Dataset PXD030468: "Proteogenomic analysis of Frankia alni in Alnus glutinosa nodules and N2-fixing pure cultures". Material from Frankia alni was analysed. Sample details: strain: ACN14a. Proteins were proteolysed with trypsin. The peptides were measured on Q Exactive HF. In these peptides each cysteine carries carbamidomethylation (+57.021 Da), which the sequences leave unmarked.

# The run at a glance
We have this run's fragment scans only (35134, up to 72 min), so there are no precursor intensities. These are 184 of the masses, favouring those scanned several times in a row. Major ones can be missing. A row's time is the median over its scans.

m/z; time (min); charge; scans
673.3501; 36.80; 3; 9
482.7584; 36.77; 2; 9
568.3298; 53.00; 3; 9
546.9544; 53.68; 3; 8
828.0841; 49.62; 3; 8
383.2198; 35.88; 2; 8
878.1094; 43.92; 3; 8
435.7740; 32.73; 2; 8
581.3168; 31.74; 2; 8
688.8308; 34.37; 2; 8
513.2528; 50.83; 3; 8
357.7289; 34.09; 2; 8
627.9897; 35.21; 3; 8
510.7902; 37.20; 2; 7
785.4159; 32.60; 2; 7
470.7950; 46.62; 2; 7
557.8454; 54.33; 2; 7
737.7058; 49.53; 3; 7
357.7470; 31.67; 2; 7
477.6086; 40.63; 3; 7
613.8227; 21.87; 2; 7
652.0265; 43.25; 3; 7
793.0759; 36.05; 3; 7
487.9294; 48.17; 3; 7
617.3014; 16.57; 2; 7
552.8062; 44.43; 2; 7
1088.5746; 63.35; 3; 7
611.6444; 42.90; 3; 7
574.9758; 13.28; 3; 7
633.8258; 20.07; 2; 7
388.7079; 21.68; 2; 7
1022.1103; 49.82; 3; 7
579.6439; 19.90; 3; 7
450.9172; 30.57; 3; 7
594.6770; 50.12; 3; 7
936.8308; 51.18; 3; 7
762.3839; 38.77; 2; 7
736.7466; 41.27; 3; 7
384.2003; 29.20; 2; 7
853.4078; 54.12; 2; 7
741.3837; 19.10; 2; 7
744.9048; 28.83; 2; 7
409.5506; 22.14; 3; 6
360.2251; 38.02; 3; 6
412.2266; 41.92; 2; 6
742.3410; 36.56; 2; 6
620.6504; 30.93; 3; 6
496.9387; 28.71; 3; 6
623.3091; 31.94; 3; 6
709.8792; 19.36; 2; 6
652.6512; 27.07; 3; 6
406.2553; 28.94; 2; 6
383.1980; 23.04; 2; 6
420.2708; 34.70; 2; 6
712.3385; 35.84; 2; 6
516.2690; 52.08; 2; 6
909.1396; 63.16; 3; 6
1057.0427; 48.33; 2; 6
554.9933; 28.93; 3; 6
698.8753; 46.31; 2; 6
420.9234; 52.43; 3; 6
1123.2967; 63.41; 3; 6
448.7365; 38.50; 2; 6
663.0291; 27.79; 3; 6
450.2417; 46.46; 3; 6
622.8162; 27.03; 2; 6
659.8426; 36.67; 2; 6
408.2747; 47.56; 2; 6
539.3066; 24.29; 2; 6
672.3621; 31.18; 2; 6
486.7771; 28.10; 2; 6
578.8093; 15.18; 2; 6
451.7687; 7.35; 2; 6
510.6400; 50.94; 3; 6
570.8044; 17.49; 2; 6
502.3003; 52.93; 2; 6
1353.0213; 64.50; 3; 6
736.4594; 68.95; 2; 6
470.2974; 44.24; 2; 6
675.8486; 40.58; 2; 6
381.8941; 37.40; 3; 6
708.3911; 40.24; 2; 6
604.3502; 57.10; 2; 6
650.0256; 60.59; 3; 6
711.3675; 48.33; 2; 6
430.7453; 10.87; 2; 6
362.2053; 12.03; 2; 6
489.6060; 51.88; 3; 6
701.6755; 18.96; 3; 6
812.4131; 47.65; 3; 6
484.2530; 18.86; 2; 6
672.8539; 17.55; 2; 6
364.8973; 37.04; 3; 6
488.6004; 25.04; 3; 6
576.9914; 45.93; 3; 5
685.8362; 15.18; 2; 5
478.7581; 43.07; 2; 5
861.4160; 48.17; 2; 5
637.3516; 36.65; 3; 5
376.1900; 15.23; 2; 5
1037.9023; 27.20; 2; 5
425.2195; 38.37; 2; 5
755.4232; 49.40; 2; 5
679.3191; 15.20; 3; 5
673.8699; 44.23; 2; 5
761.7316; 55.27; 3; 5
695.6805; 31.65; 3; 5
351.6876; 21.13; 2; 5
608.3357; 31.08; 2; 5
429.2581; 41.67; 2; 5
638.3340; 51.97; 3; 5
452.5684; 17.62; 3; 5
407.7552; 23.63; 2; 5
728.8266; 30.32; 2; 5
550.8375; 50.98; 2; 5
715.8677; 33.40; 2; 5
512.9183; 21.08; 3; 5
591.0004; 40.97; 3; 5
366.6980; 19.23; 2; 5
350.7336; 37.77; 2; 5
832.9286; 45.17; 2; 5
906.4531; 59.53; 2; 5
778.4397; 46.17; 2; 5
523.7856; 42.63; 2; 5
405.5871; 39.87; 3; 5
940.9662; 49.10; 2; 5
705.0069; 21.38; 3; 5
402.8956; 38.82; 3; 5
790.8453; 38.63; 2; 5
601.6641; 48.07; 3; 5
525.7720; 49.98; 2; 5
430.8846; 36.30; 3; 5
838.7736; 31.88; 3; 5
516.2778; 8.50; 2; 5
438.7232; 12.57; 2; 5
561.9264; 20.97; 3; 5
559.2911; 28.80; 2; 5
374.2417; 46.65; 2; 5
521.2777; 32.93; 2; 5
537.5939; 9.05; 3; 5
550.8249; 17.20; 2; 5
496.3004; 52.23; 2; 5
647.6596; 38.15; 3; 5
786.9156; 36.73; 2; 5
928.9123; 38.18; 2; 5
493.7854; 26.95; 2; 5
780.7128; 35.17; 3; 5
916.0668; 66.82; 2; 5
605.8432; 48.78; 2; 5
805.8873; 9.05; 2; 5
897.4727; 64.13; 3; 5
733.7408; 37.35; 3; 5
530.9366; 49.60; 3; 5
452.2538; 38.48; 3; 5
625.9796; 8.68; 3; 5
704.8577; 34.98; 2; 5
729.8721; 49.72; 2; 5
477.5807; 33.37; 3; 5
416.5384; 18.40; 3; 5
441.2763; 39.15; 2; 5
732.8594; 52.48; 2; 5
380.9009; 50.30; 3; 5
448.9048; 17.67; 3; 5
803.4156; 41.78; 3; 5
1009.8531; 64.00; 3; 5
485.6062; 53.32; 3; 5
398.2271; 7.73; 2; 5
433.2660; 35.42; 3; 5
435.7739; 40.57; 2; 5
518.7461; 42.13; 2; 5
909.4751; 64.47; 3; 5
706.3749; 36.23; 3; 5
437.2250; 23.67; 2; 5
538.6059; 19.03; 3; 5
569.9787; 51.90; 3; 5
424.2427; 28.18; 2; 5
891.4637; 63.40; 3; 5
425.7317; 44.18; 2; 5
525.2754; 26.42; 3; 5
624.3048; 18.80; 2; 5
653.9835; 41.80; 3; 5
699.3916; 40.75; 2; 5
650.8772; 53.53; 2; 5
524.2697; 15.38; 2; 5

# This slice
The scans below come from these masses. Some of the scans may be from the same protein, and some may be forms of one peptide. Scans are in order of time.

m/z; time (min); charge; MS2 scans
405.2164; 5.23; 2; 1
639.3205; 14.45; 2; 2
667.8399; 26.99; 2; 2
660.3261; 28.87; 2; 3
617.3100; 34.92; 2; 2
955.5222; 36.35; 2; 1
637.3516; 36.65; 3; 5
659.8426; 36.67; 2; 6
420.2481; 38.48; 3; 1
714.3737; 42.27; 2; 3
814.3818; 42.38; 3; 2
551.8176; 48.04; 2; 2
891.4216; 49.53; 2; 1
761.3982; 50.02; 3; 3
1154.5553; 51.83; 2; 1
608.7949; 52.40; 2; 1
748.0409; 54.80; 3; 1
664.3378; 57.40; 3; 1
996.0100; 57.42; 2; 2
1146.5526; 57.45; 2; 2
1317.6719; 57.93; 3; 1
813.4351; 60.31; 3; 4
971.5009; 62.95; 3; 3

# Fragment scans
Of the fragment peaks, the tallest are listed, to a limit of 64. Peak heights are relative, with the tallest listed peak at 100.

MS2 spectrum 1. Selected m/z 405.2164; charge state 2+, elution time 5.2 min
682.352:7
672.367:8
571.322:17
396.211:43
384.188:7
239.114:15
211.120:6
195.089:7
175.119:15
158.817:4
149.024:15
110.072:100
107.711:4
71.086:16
Best match: HTAVPER
Reliability: 95%
Other candidates: none found
Peak identities:
imm. H: 110.072
y1+: 175.119
a2+: 211.120
b2+: 239.114
y3-NH3+: 384.188
parent-H2O++: 396.211
y5+: 571.322
y6+: 672.367

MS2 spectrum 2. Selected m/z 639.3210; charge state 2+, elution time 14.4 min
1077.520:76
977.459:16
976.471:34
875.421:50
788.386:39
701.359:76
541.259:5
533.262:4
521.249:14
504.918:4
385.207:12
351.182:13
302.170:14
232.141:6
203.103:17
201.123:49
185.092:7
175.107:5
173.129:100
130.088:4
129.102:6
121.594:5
Best match: TVTTSSPATAEGR
Reliability: 99%
Other candidates: none found
Peak identities:
a2+: 173.129
int(TT-CO): 175.107
int(SP): 185.092
b2+: 201.123
int(TT): 203.103
y2+: 232.141
b3+: 302.170
y7++: 351.182
b4-H2O+: 385.207
y5+: 533.262
y7+: 701.359
y8+: 788.386
y9+: 875.421
y10+: 976.471
y11+: 1077.520

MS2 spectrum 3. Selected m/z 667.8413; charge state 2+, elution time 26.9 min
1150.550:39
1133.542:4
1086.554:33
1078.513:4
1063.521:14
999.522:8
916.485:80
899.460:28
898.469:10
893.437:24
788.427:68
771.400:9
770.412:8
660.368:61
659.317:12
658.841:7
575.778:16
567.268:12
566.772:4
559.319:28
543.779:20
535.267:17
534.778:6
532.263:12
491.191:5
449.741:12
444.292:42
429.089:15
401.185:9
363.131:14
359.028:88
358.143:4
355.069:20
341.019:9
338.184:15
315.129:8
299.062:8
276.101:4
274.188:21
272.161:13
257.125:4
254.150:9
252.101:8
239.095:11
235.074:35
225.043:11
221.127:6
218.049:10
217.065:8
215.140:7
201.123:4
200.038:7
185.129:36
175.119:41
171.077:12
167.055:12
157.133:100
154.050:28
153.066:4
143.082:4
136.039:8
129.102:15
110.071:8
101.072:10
Best match: AISM[+15.9949]QQTDGLVR
Reliability: 99%
Other candidates: none found
Peak identities:
imm. Q: 101.072
a2+: 157.133
y1+: 175.119
b2+: 185.129
int(IS): 201.123
int(SM[+15.9949]-H2O): 217.065
int(SM[+15.9949]): 235.074
b3-H2O+: 254.150
int(QQ): 257.125
b3+: 272.161
y2+: 274.188
int(M[+15.9949]Q): 276.101
int(SM[+15.9949]Q): 363.131
b4-H2O+: 401.185
y4+: 444.292
y8-H2O++: 449.741
int(SM[+15.9949]QQ): 491.191
y9++: 532.263
y10-CH4SO++: 543.779
y5+: 559.319
y10-H2O++: 566.772
y10-NH3++: 567.268
y10++: 575.778
parent-H2O++: 658.841
y6+: 660.368
y7-H2O+: 770.412
y7-NH3+: 771.400
y7+: 788.427
y8-H2O+: 898.469
y8-NH3+: 899.460
y8+: 916.485
y9-CH4SO+: 999.522
y9+: 1063.521
y10-CH4SO+: 1086.554
y10+: 1150.550

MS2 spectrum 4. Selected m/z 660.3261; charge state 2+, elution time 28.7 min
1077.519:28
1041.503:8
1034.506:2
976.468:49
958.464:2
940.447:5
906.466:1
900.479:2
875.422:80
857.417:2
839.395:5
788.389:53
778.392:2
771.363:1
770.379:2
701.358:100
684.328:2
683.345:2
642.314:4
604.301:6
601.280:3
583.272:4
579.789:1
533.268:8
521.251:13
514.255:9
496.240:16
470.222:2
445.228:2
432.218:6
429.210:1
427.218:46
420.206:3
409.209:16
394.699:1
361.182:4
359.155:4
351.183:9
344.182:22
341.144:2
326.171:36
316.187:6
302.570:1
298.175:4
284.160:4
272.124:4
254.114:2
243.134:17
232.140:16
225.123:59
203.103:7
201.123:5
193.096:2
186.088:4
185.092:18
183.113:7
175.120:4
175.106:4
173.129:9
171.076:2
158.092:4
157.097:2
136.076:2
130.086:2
Relative to scan 2, the neutral mass is about 42.01 Da heavier. Shared peaks include scan 2's y2+, y5+, y7+, y7++, y8+, y9+, y10+ and y11+. Shifted by that mass: that scan's b2+ to 243.134, b3+ to 344.182.
Best match: [+42.0106]-TVTTSSPATAEGR
Reliability: 99%
Other candidates: none found
Peak identities:
int(SP-CO): 157.097
y1-NH3+: 158.092
int(VT-CO): 173.129
int(TT-CO): 175.106
y1+: 175.120
int(VT-H2O): 183.113
int(SP): 185.092
int(VT): 201.123
int(TT): 203.103
b2-H2O+: 225.123
y2+: 232.140
b2+: 243.134
int(SSP-H2O): 254.114
int(SSP): 272.124
a3+: 316.187
b3-H2O+: 326.171
b3+: 344.182
y7++: 351.183
int(TAEG): 359.155
y3+: 361.182
y8++: 394.699
b4-H2O+: 427.218
y9-H2O++: 429.210
y4+: 432.218
b4+: 445.228
int(PATAE): 470.222
b5-H2O+: 514.255
y5+: 533.268
y12-H2O++: 579.789
b6-H2O+: 601.280
y6+: 604.301
y7-H2O+: 683.345
y7-NH3+: 684.328
y7+: 701.358
y8-H2O+: 770.379
y8-NH3+: 771.363
y8+: 788.389
y9-H2O+: 857.417
y9+: 875.422
y10-H2O+: 958.464
y10+: 976.468
y11+: 1077.519

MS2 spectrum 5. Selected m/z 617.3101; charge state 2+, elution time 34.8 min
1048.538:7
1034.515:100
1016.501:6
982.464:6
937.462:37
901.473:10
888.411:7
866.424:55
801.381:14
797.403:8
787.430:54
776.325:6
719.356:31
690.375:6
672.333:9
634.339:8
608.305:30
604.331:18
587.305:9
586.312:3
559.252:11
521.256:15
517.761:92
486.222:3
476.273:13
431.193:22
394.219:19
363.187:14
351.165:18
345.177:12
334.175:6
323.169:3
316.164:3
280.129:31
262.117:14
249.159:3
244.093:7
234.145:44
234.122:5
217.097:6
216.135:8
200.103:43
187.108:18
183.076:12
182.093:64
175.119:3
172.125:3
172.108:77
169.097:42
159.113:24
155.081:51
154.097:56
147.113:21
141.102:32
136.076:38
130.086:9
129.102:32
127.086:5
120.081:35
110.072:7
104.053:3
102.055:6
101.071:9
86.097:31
Best match: QAPAFDQLESK
Reliability: 99%
Other candidates: none found
Peak identities:
imm. L/I: 86.097
a1+: 101.071
imm. E: 102.055
imm. F: 120.081
y1-H2O+: 129.102
y1-NH3+: 130.086
int(AP-CO): 141.102
y1+: 147.113
int(AP): 169.097
a2+: 172.108
b2-H2O+: 182.093
b2-NH3+: 183.076
b2+: 200.103
y2-H2O+: 216.135
y2+: 234.145
int(DQ): 244.093
b3-NH3+: 280.129
int(PAF): 316.164
y3-H2O+: 345.177
b4-NH3+: 351.165
y3+: 363.187
int(PAFD): 431.193
y4+: 476.273
int(DQLE): 486.222
y9++: 517.761
int(PAFDQ): 559.252
y5-NH3+: 587.305
y5+: 604.331
parent-H2O++: 608.305
int(PAFDQL): 672.333
y6+: 719.356
y7+: 866.424
y8+: 937.462
b9-H2O+: 982.464
y9-H2O+: 1016.501
y9+: 1034.515

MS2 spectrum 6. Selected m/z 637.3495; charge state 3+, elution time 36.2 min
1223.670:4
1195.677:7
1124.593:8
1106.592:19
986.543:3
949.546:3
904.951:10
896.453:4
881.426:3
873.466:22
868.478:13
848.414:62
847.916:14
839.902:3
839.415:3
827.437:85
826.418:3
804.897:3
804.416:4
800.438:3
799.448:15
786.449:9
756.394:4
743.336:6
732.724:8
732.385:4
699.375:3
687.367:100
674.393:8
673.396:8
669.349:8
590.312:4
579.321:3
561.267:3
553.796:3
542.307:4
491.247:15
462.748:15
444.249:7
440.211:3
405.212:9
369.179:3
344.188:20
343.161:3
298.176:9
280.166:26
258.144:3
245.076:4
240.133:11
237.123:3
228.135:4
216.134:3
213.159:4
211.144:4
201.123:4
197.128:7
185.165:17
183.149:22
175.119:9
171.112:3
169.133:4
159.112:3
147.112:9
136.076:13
Best match: GAVVRDTGAPISVPVGDATK
Reliability: 99%
Other candidates: none found
Peak identities:
y1+: 147.112
int(VP-CO): 169.133
int(AV): 171.112
int(PI-CO): 183.149
int(VP): 197.128
int(IS): 201.123
int(PI): 211.144
b3+: 228.135
y5-H2O++: 237.123
int(PIS-H2O): 280.166
int(PIS): 298.176
int(VGDA): 343.161
y7++: 344.188
int(PVGD): 369.179
b9-H2O++: 405.212
int(PVGDA): 440.211
b10++: 462.748
y5+: 491.247
y11++: 542.307
b12-H2O++: 553.796
y6+: 590.312
y7-H2O+: 669.349
y7+: 687.367
b7+: 699.375
b8+: 756.394
y8+: 786.449
b9+: 827.437
y9+: 873.466
y10+: 986.543
b12-H2O+: 1106.592
b12+: 1124.593
a13+: 1195.677
b13+: 1223.670

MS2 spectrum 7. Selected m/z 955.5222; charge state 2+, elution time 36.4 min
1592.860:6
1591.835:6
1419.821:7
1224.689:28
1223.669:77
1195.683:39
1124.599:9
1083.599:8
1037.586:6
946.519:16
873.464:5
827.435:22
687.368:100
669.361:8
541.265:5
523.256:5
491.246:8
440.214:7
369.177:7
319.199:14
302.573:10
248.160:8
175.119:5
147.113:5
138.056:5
Same neutral mass as scan 6, in a different charge state and at about the same time. The peaks in common include that scan's b9+, b12+, b13+, y1+, y5+, y7+ and y9+.
Best match: GAVVRDTGAPISVPVGDATK
Reliability: 90%
Other candidates: none found
Peak identities:
y1+: 147.113
y2+: 248.160
y3+: 319.199
int(PVGD): 369.177
int(PVGDA): 440.214
y5+: 491.246
int(PVGDAT): 541.265
y7-H2O+: 669.361
y7+: 687.368
b9+: 827.435
y9+: 873.464
parent-H2O++: 946.519
b11+: 1037.586
y11+: 1083.599
b12+: 1124.599
a13+: 1195.683
b13+: 1223.669
b15+: 1419.821
b17+: 1591.835

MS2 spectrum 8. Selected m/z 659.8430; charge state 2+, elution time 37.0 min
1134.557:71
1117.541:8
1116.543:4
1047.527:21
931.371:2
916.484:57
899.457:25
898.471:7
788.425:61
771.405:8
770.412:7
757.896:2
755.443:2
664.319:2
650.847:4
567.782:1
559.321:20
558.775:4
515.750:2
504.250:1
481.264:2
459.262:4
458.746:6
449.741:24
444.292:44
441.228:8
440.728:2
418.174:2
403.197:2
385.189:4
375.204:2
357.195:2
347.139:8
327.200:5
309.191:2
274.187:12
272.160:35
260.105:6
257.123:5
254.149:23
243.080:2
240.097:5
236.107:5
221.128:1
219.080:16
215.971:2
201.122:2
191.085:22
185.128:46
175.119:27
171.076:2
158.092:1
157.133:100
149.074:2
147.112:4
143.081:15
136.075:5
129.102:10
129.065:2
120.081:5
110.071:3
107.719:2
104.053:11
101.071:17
Relative to scan 3, the neutral mass is about 16.00 Da lighter. The peaks in common include that scan's b2+, b3+, y1+, y2+, y4+, y5+, y7+ and y8+. Shifted by that mass, divided by the ion's charge: scan 3's y9+ to 1047.527, y10+ to 1134.557, y10++ to 567.782.
Best match: AISMQQTDGLVR
Reliability: 99%
Other candidates: none found
Peak identities:
imm. Q: 101.071
imm. M: 104.053
a2+: 157.133
y1-NH3+: 158.092
y1+: 175.119
b2+: 185.128
int(SM-CO): 191.085
int(IS): 201.122
int(SM): 219.080
b3-H2O+: 254.149
int(QQ): 257.123
int(MQ): 260.105
b3+: 272.160
y2+: 274.187
int(SMQ): 347.139
a4+: 375.204
b4-H2O+: 385.189
b4+: 403.197
y4+: 444.292
y8-H2O++: 449.741
y8++: 458.746
y9-NH3++: 515.750
y10-H2O++: 558.775
y5+: 559.321
y10++: 567.782
y7-H2O+: 770.412
y7-NH3+: 771.405
y7+: 788.425
y8-H2O+: 898.471
y8-NH3+: 899.457
y8+: 916.484
y9+: 1047.527
y10-H2O+: 1116.543
y10+: 1134.557

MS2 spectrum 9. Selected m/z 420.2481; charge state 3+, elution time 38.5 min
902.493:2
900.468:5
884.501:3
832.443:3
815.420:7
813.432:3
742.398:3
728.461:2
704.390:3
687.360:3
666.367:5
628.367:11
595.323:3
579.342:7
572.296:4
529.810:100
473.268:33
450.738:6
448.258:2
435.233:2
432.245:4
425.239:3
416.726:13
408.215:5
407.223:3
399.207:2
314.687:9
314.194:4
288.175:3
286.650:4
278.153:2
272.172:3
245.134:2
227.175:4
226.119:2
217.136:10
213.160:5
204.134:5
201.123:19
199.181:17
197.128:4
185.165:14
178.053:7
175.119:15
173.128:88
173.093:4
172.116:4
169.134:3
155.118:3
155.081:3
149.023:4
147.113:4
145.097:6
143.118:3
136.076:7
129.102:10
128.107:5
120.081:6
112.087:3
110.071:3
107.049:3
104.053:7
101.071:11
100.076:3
Best match: TVIIQEMIRR
Reliability: 99%
Other candidates: none found
Peak identities:
imm. Q: 101.071
imm. M: 104.053
imm. R-NH3: 112.087
a2+: 173.128
y1+: 175.119
int(VI-CO): 185.165
int(II-CO): 199.181
b2+: 201.123
int(VI): 213.160
int(MI-CO): 217.136
int(II): 227.175
int(MI): 245.134
y4++: 288.175
y2-NH3+: 314.194
y6-NH3++: 408.215
y6++: 416.726
y7++: 473.268
y8++: 529.810
y9++: 579.342
y5-NH3+: 687.360
y5+: 704.390
y6+: 832.443

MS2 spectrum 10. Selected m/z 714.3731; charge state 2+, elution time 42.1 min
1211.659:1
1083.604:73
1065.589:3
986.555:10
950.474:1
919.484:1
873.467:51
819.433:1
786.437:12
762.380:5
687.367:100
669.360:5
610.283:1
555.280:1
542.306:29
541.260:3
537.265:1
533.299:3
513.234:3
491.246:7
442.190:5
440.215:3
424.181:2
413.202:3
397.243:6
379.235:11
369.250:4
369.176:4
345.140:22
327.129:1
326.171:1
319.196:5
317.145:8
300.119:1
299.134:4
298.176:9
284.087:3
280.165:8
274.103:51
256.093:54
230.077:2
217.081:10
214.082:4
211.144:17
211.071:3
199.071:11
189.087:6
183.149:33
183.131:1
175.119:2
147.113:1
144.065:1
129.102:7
Compared with scan 6, this peptide measures about 482.30 Da lighter. Shared peaks include scan 6's y1+, y5+, y7+, y8+, y9+, y10+ and y11++. Shifted by that mass: that scan's b7+ to 217.081 (b2+ here), b8+ to 274.103 (b3+ here), b9+ to 345.140 (b4+ here).
Best match: DTGAPISVPVGDATK
Reliability: 99%
Other candidates: none found
Peak identities:
y1-H2O+: 129.102
y1+: 147.113
int(PI-CO): 183.149
a2+: 189.087
b2-H2O+: 199.071
int(PI): 211.144
b2+: 217.081
b3-H2O+: 256.093
b3+: 274.103
int(PIS-H2O): 280.165
int(PIS): 298.176
a4+: 317.145
y3+: 319.196
b4-H2O+: 327.129
b4+: 345.140
int(PVGD): 369.176
int(PISV): 397.243
b5-H2O+: 424.181
int(PVGDA): 440.215
b5+: 442.190
y5+: 491.246
y11-H2O++: 533.299
b6-H2O+: 537.265
int(PVGDAT): 541.260
y11++: 542.306
b6+: 555.280
y7-H2O+: 669.360
y7+: 687.367
y8+: 786.437
y9+: 873.467
b10-H2O+: 919.484
y10+: 986.555
y11-H2O+: 1065.589
y11+: 1083.604
y13+: 1211.659

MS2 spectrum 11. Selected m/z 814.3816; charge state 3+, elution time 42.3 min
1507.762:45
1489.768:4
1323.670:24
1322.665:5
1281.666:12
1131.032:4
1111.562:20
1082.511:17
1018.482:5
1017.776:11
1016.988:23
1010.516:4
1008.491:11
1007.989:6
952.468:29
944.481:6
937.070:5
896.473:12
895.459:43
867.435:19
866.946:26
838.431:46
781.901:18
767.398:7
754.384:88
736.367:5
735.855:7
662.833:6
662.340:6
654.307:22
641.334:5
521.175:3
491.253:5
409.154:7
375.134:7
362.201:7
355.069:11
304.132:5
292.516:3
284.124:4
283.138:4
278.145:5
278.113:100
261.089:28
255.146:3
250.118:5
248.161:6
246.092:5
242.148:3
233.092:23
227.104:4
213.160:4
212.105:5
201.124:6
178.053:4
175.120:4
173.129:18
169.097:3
Best match: none found

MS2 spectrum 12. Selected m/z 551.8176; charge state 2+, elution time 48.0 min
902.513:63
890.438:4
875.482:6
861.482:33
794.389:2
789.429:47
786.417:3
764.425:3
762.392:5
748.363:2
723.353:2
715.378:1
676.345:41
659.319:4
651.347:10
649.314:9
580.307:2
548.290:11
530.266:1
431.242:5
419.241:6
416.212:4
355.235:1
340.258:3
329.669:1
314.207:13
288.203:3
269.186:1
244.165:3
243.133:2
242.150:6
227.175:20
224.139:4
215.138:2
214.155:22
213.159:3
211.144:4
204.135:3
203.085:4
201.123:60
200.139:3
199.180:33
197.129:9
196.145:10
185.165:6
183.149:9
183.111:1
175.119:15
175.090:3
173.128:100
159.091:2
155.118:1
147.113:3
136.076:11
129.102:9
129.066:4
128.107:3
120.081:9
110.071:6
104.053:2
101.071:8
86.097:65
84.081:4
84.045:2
Compared with scan 9, this peptide measures about 156.10 Da lighter. The peaks in common include that scan's b2+ and y1+. Moved by the same mass: scan 9's y5+ to 548.290 (y4+ here), y6+ to 676.345 (y5+ here).
Best match: TVIIQEMIR
Reliability: 99%
Other candidates: none found
Peak identities:
imm. E-H2O: 84.045
imm. L/I: 86.097
imm. Q: 101.071
imm. M: 104.053
a2+: 173.128
y1+: 175.119
b2-H2O+: 183.111
int(VI-CO): 185.165
int(II-CO): 199.180
b2+: 201.123
int(VI): 213.159
int(IQ-CO): 214.155
int(II): 227.175
int(IQ): 242.150
y2+: 288.203
b3+: 314.207
y5-H2O++: 329.669
int(IIQ): 355.235
y3+: 419.241
y4+: 548.290
y5-NH3+: 659.319
y5+: 676.345
y6+: 789.429
y7+: 902.513

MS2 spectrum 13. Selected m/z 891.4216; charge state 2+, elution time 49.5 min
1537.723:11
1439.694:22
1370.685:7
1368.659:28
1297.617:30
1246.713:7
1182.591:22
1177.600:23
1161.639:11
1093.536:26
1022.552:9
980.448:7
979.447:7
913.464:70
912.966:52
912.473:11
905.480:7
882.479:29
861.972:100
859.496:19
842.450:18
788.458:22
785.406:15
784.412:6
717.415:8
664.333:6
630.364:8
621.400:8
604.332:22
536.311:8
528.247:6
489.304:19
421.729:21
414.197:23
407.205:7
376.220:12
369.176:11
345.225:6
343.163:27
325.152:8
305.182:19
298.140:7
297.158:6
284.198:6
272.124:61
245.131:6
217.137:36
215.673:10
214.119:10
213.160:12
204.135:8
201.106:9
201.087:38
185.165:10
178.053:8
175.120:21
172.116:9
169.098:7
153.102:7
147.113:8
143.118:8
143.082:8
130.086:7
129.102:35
Best match: AEAAAADCYAALDLATGK
Reliability: 99%
Other candidates: none found
Peak identities:
y1-H2O+: 129.102
y1-NH3+: 130.086
int(AA): 143.082
y1+: 147.113
b2+: 201.087
y2+: 204.135
int(AAA): 214.119
b3+: 272.124
y3+: 305.182
b4-H2O+: 325.152
b4+: 343.163
y4+: 376.220
b5+: 414.197
y9-NH3++: 421.729
y5+: 489.304
y6+: 604.332
y7+: 717.415
y8+: 788.458
y9-NH3+: 842.450
y9+: 859.496
y10+: 1022.552
y11+: 1182.591
y12+: 1297.617
y13+: 1368.659
y14+: 1439.694

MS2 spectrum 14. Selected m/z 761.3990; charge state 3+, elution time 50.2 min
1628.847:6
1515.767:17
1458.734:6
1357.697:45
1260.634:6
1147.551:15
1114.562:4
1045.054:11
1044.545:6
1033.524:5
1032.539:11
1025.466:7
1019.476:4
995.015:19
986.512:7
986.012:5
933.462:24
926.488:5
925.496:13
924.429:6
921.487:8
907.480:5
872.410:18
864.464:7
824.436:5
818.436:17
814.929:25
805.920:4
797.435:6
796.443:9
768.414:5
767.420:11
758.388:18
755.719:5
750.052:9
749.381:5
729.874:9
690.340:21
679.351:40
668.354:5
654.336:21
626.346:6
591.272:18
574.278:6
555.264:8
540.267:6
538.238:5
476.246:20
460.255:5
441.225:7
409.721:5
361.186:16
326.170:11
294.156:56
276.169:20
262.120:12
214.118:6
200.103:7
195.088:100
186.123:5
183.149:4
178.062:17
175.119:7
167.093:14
Best match: GHVFNVLGTPLDVDKVDAETR
Reliability: 99%
Other candidates: none found
Peak identities:
a2+: 167.093
y1+: 175.119
int(NV-CO): 186.123
b2+: 195.088
int(NV): 214.118
int(FN): 262.120
y2+: 276.169
b3+: 294.156
int(PLD): 326.170
int(VFN): 361.186
y7++: 409.721
b4+: 441.225
int(VFNV): 460.255
y4+: 476.246
b5-NH3+: 538.238
int(PLDVD): 540.267
b5+: 555.264
y10++: 574.278
y5+: 591.272
b6+: 654.336
y12++: 679.351
y6+: 690.340
y13++: 729.874
y14-H2O++: 749.381
parent-NH3+++: 755.719
y14++: 758.388
b7+: 767.420
a8+: 796.443
y15-H2O++: 805.920
y15++: 814.929
y7+: 818.436
b8+: 824.436
y16++: 864.464
b9-H2O+: 907.480
y17++: 921.487
b9+: 925.496
y8+: 933.462
y18-H2O++: 986.012
y18-NH3++: 986.512
y18++: 995.015
y9+: 1032.539
y19++: 1044.545
y19++ isotope: 1045.054
y10+: 1147.551
y11+: 1260.634
y12+: 1357.697
y13+: 1458.734
y14+: 1515.767
y15+: 1628.847

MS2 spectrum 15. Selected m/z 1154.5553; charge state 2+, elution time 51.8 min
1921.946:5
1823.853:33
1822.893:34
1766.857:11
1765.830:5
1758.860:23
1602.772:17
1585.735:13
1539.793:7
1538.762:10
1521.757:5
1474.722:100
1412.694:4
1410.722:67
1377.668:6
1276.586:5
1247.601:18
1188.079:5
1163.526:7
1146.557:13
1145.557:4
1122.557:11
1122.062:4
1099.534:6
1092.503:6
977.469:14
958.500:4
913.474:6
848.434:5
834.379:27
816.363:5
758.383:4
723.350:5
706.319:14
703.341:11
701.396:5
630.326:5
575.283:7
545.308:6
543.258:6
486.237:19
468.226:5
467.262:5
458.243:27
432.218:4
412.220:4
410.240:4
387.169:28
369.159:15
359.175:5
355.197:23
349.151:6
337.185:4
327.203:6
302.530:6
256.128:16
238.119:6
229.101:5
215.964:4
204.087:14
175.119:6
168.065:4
Best match: MPSAVGYQPTLADEM[+15.9949]GVLQER
Reliability: 99%
Other candidates: none found
Peak identities:
y1+: 175.119
b2+: 229.101
int(PSA-H2O): 238.119
int(PSA): 256.128
int(GYQ): 349.151
int(PSAV): 355.197
a4+: 359.175
b4-H2O+: 369.159
b4+: 387.169
int(PSAVG): 412.220
y3+: 432.218
a5+: 458.243
b5-H2O+: 468.226
b5+: 486.237
b6+: 543.258
y4+: 545.308
int(PSAVGY): 575.283
y6+: 701.396
b7+: 706.319
b8-H2O+: 816.363
b8+: 834.379
y7+: 848.434
y8-CH4SO+: 913.474
y8+: 977.469
y9+: 1092.503
y10-CH4SO+: 1099.534
parent-CH4SO++: 1122.557
b11+: 1145.557
y10+: 1163.526
y12+: 1377.668
y13-CH4SO+: 1410.722
y13+: 1474.722
y14-NH3+: 1585.735
y14+: 1602.772
y16-CH4SO+: 1758.860
y15+: 1765.830
y16+: 1822.893
y17+: 1921.946

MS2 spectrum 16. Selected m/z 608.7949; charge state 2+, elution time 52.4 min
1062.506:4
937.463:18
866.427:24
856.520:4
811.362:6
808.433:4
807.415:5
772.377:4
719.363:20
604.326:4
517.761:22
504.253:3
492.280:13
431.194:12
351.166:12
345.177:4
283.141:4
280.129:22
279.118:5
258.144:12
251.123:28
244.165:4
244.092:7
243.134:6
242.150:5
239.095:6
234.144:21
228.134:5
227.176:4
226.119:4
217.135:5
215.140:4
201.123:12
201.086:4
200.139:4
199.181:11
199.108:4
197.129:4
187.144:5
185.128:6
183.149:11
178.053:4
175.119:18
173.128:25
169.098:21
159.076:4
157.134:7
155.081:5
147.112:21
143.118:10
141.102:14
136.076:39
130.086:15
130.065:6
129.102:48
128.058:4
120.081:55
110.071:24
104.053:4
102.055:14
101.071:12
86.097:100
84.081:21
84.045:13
Relative to scan 5, the neutral mass is about 17.03 Da lighter. The peaks in common include scan 5's y1+, y2+, y5+, y6+, y7+, y8+ and y9++.
Best match: [-17.0265]-QAPAFDQLESK
Reliability: 99%
Other candidates: none found
Peak identities:
a1+: 84.045
imm. K-NH3: 84.081
imm. L/I: 86.097
imm. Q: 101.071
imm. E: 102.055
imm. F: 120.081
y1-H2O+: 129.102
y1-NH3+: 130.086
int(AP-CO): 141.102
y1+: 147.112
a2+: 155.081
int(AP): 169.098
int(LE-CO): 215.140
y2+: 234.144
int(QL): 242.150
int(LE): 243.134
int(DQ): 244.092
b3+: 280.129
y3-H2O+: 345.177
b4+: 351.166
int(PAFD): 431.194
y9++: 517.761
y5+: 604.326
y6+: 719.363
y7+: 866.427
y8+: 937.463

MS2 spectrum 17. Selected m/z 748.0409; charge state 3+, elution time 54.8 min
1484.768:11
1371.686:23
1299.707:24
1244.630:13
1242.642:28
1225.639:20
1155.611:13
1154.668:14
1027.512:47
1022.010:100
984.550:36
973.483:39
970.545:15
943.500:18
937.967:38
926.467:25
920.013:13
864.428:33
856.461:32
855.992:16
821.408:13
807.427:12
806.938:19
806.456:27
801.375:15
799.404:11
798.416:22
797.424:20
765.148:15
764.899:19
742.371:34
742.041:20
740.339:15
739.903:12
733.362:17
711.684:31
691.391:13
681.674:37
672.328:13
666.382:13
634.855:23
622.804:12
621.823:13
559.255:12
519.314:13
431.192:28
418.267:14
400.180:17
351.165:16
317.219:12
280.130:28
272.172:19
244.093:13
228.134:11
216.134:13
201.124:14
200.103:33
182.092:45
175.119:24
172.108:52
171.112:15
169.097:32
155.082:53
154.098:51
Relative to scan 5, this peptide measures about 1008.50 Da heavier. Shared peaks include scan 5's b2+. Shifted by that mass, divided by the ion's charge: scan 5's y1+ to 1155.611 (y10+ here), y2+ to 1242.642 (y11+ here), y3+ to 1371.686 (y12+ here), y4+ to 1484.768 (y13+ here), y9++ to 1022.010 (y18++ here).
Best match: QAPAFDQLESKTEMFTTGIK
Reliability: 99%
Other candidates: none found
Peak identities:
int(AP): 169.097
int(GI): 171.112
a2+: 172.108
b2-H2O+: 182.092
b2+: 200.103
y4-NH3++: 201.124
int(SK): 216.134
int(DQ): 244.093
b3-NH3+: 280.130
y3+: 317.219
b4-NH3+: 351.165
y4+: 418.267
int(PAFD): 431.192
y5+: 519.314
int(PAFDQ): 559.255
y11++: 621.823
y6+: 666.382
y18+++: 681.674
b7-H2O+: 740.339
parent-H2O+++: 742.041
parent-NH3+++: 742.371
y7+: 797.424
y15++: 864.428
y8+: 926.467
y16++: 937.967
y17++: 973.483
y18++: 1022.010
y9+: 1027.512
y10+: 1155.611
y11+: 1242.642
y12+: 1371.686
y13+: 1484.768

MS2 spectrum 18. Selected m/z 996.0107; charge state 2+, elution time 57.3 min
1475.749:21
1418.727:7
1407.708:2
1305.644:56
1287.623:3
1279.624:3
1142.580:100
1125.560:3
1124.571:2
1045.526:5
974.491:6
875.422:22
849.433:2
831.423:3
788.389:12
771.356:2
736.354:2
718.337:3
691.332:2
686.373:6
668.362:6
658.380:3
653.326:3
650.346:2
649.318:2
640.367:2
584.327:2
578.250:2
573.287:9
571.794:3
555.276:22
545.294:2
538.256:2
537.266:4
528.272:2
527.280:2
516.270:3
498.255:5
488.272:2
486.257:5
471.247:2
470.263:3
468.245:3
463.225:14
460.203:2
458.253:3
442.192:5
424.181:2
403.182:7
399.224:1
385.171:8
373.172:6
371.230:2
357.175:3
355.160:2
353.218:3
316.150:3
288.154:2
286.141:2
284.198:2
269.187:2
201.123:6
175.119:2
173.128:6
Best match: SISDLGIYPAVSPLDSNSR
Reliability: 99%
Other candidates: none found
Peak identities:
a2+: 173.128
y1+: 175.119
b2+: 201.123
int(LGI): 284.198
int(DLG): 286.141
b3+: 288.154
int(ISD): 316.150
int(SDLG): 373.172
b4-H2O+: 385.171
int(DLGI): 399.224
b4+: 403.182
y4+: 463.225
a5+: 488.272
b5-H2O+: 498.255
b5+: 516.270
a6+: 545.294
b6-H2O+: 555.276
y11++: 571.794
b6+: 573.287
y5+: 578.250
y12++: 653.326
a7+: 658.380
b7-H2O+: 668.362
b7+: 686.373
y6+: 691.332
y7-NH3+: 771.356
y7+: 788.389
b8-H2O+: 831.423
b8+: 849.433
y8+: 875.422
y9+: 974.491
y10+: 1045.526
y11-H2O+: 1124.571
y11-NH3+: 1125.560
y11+: 1142.580
y12-H2O+: 1287.623
y12+: 1305.644
y13+: 1418.727
y14+: 1475.749

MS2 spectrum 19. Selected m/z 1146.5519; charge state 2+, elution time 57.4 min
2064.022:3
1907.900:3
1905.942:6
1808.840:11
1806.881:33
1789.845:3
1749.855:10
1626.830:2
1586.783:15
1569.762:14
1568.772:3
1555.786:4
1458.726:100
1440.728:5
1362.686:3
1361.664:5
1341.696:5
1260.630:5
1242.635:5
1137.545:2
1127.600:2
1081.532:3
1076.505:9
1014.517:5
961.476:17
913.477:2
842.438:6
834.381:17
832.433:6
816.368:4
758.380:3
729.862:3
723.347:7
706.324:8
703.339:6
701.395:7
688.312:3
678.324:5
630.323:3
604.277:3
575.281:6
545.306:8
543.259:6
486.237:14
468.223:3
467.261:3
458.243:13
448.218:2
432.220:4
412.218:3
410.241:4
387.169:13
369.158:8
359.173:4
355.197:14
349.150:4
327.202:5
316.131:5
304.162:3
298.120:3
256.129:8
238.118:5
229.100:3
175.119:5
Relative to scan 15, this peptide measures about 16.01 Da lighter. Recurring here: scan 15's b5+, b6+, b7+, b8+, y1+, y3+, y4+ and y6+. Moved by the same mass: that scan's y7+ to 832.433, y8+ to 961.476, y9+ to 1076.505, y12+ to 1361.664, y13+ to 1458.726.
Best match: MPSAVGYQPTLADEMGVLQER
Reliability: 99%
Other candidates: none found
Peak identities:
y1+: 175.119
b2+: 229.100
int(PSA-H2O): 238.118
int(PSA): 256.129
b3-H2O+: 298.120
y2+: 304.162
b3+: 316.131
int(GYQ): 349.150
int(PSAV): 355.197
a4+: 359.173
b4-H2O+: 369.158
b4+: 387.169
int(PSAVG): 412.218
y3+: 432.220
int(VGYQ): 448.218
a5+: 458.243
b5-H2O+: 468.223
b5+: 486.237
b6+: 543.259
y4+: 545.306
int(PSAVGY): 575.281
a7+: 678.324
b7-H2O+: 688.312
y6+: 701.395
b7+: 706.324
y13++: 729.862
b8-H2O+: 816.368
y7+: 832.433
b8+: 834.381
y8+: 961.476
y9+: 1076.505
parent-H2O++: 1137.545
y11+: 1260.630
y12+: 1361.664
y13+: 1458.726
y14-H2O+: 1568.772
y14-NH3+: 1569.762
y14+: 1586.783
y15+: 1749.855
y16-NH3+: 1789.845
y16+: 1806.881
y17+: 1905.942
y19+: 2064.022

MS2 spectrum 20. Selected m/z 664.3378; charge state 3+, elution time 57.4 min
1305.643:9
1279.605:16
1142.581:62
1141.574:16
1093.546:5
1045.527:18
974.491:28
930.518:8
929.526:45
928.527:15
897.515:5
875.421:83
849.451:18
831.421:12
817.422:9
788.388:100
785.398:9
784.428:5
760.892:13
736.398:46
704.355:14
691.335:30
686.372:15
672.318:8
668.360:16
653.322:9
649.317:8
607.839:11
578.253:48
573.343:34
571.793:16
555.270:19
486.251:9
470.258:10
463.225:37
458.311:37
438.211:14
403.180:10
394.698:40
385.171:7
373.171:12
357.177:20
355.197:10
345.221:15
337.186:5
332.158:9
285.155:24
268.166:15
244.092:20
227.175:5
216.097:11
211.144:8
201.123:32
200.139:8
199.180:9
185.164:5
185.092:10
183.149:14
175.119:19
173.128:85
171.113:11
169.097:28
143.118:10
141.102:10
Same neutral mass as scan 18, in a different charge state and at about the same time. Shared peaks include that scan's y7+, y8+, y9+, y10+, y11+, y11++, y12+ and y12++.
Best match: SISDLGIYPAVSPLDSNSR
Reliability: 99%
Other candidates: none found
Peak identities:
int(PA-CO): 141.102
int(LG-CO): 143.118
int(PA): 169.097
int(LG): 171.113
a2+: 173.128
y1+: 175.119
int(PL-CO): 183.149
int(SP): 185.092
b2+: 201.123
int(PL): 211.144
int(PAV): 268.166
int(YPA): 332.158
int(PAVS): 355.197
int(SDLG): 373.171
b4-H2O+: 385.171
y7++: 394.698
b4+: 403.180
y8++: 438.211
y4+: 463.225
y11++: 571.793
y5+: 578.253
y12++: 653.322
b7-H2O+: 668.360
b7+: 686.372
y6+: 691.335
y7+: 788.388
b8-H2O+: 831.421
y8+: 875.421
y9+: 974.491
y10+: 1045.527
y11+: 1142.581
y12+: 1305.643

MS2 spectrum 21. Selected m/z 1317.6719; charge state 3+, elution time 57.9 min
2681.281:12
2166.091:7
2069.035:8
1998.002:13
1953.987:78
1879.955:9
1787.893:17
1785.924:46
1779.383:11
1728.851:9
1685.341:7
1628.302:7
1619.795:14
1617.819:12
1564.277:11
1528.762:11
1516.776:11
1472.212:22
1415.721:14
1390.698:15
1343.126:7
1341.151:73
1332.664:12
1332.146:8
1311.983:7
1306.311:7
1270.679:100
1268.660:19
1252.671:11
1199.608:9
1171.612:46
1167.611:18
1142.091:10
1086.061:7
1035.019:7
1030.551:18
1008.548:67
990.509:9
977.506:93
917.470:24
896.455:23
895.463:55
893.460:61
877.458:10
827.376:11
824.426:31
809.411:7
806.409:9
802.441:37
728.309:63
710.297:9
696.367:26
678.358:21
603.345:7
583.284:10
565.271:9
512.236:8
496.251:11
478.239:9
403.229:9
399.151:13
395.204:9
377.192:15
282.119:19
Best match: GHSITSLQAIYVPADDLTDPAPATTFTHLDAQTVLDR
Reliability: 90%
Other candidates: none found
Peak identities:
b3+: 282.119
b4-H2O+: 377.192
b4+: 395.204
int(PADD): 399.151
y3+: 403.229
b5-H2O+: 478.239
b5+: 496.251
int(PADDL): 512.236
b6-H2O+: 565.271
b6+: 583.284
y5+: 603.345
b7-H2O+: 678.358
b7+: 696.367
y7+: 802.441
b8-H2O+: 806.409
y14++: 809.411
b8+: 824.426
b9-H2O+: 877.458
y16++: 893.460
b9+: 895.463
y8+: 917.470
y18++: 977.506
b10+: 1008.548
y9+: 1030.551
y19++: 1035.019
y21++: 1142.091
y10+: 1167.611
b11+: 1171.612
y22++: 1199.608
b12-H2O+: 1252.671
y11+: 1268.660
b12+: 1270.679
parent-NH3+++: 1311.983
y25-H2O++: 1332.146
y25++: 1341.151
y26++: 1390.698
y12+: 1415.721
y27++: 1472.212
y13+: 1516.776
y28++: 1528.762
y29++: 1564.277
y14+: 1617.819
y30-NH3++: 1619.795
y30++: 1628.302
y16+: 1785.924
y18+: 1953.987
b19+: 1998.002
y19+: 2069.035
b21+: 2166.091
y25+: 2681.281

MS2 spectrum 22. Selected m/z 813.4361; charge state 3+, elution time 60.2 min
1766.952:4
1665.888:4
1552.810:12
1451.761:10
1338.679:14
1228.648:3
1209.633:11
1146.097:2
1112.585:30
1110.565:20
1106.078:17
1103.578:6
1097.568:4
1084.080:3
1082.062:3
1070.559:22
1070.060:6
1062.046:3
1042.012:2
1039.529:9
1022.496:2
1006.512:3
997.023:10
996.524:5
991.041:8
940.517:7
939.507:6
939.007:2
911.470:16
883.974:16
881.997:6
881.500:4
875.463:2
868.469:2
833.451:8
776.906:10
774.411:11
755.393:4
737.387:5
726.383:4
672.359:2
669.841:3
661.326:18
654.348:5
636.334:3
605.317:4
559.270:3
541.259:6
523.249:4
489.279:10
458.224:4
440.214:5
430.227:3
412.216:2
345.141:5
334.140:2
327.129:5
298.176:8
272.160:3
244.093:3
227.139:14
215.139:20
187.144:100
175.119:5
Best match: TIGGETLTLTLEVAQHIGDNTVR
Reliability: 99%
Other candidates: none found
Peak identities:
y1+: 175.119
a2+: 187.144
b2+: 215.139
int(GGE): 244.093
b3+: 272.160
int(GGET): 345.141
a5+: 430.227
b5-H2O+: 440.214
b5+: 458.224
y4+: 489.279
b6-H2O+: 541.259
b6+: 559.270
y11++: 605.317
b7-H2O+: 654.348
y6+: 661.326
y12++: 669.841
b7+: 672.359
y13++: 726.383
b8-H2O+: 755.393
y7+: 774.411
y14++: 776.906
y15++: 833.451
y16-NH3++: 875.463
y16++: 883.974
y8+: 911.470
y17++: 940.517
y18++: 991.041
y9-NH3+: 1022.496
y9+: 1039.529
y20++: 1084.080
y21-H2O++: 1103.578
y10+: 1110.565
y21++: 1112.585
y11+: 1209.633
y12+: 1338.679
y13+: 1451.761
y14+: 1552.810
y15+: 1665.888
y16+: 1766.952

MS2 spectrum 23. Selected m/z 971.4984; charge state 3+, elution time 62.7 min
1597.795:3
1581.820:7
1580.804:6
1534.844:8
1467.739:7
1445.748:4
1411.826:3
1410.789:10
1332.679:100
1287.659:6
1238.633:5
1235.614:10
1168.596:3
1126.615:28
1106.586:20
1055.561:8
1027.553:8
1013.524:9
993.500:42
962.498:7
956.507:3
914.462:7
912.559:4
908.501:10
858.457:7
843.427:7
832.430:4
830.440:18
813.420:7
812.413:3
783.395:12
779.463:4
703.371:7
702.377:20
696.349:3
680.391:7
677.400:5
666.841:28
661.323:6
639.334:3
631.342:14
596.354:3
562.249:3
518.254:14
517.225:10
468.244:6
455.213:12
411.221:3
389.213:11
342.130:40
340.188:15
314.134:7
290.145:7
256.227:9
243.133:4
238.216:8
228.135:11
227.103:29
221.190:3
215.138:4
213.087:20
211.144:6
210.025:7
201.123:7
Best match: VIGPVVDVEFAPDELPEIYQALEVDR
Reliability: 99%
Other candidates: none found
Peak identities:
int(LP): 211.144
int(PD): 213.087
int(EL-CO): 215.138
int(PE): 227.103
int(EL): 243.133
y2+: 290.145
int(ELP): 340.188
int(PDE): 342.130
y3+: 389.213
int(PVVD): 411.221
int(PDEL): 455.213
y4+: 518.254
y5+: 631.342
int(PVVDVE): 639.334
y11++: 666.841
b7+: 680.391
y6+: 702.377
b8+: 779.463
y7-H2O+: 812.413
y7-NH3+: 813.420
y7+: 830.440
b9+: 908.501
y8+: 993.500
b10+: 1055.561
y9+: 1106.586
b11+: 1126.615
y10+: 1235.614
y11+: 1332.679
y12+: 1445.748
b14+: 1467.739
b15+: 1580.804
b15+ isotope: 1581.820

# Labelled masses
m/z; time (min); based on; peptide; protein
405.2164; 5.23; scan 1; HTAVPER; hpf
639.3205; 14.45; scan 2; TVTTSSPATAEGR; atpD
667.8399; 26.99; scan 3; AISM[+15.9949]QQTDGLVR; atpD
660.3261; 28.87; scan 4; [+42.0106]-TVTTSSPATAEGR; atpD
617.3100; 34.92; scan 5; QAPAFDQLESK; atpD
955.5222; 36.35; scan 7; GAVVRDTGAPISVPVGDATK; atpD
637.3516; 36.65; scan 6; GAVVRDTGAPISVPVGDATK; atpD
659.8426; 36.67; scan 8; AISMQQTDGLVR; atpD
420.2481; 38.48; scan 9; TVIIQEMIRR; atpD
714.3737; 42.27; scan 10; DTGAPISVPVGDATK; atpD
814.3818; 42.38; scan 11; unassigned; -
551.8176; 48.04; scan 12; TVIIQEMIR; atpD
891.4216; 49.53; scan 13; AEAAAADCYAALDLATGK; hpf
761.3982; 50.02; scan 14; GHVFNVLGTPLDVDKVDAETR; atpD
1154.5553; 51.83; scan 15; MPSAVGYQPTLADEM[+15.9949]GVLQER; atpD
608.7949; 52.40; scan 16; [-17.0265]-QAPAFDQLESK; atpD
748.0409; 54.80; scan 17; QAPAFDQLESKTEMFTTGIK; atpD
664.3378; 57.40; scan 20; SISDLGIYPAVSPLDSNSR; atpD
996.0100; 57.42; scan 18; SISDLGIYPAVSPLDSNSR; atpD
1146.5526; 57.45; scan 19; MPSAVGYQPTLADEMGVLQER; atpD
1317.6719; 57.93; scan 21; GHSITSLQAIYVPADDLTDPAPATTFTHLDAQTVLDR; atpD
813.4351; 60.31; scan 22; TIGGETLTLTLEVAQHIGDNTVR; atpD
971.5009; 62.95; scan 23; VIGPVVDVEFAPDELPEIYQALEVDR; atpD

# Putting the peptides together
- Scans 1 and 13: 2 peptides of Ribosome hibernation promoting factor (hpf, Q0RR58). These scans cover residues 12-18 and 72-89 of its 267 residues.
- Scans 2, 3, 4, 5, 6, 7, 8, 9, 10, 12, 14, 15, 16, 17, 18, 19, 20, 21, 22 and 23: 14 peptides of ATP synthase subunit beta (atpD, Q0RDB4). These scans cover residues 2-14, 24-125, 131-150, 175-184, 281-301 and 307-362 of its 479 residues.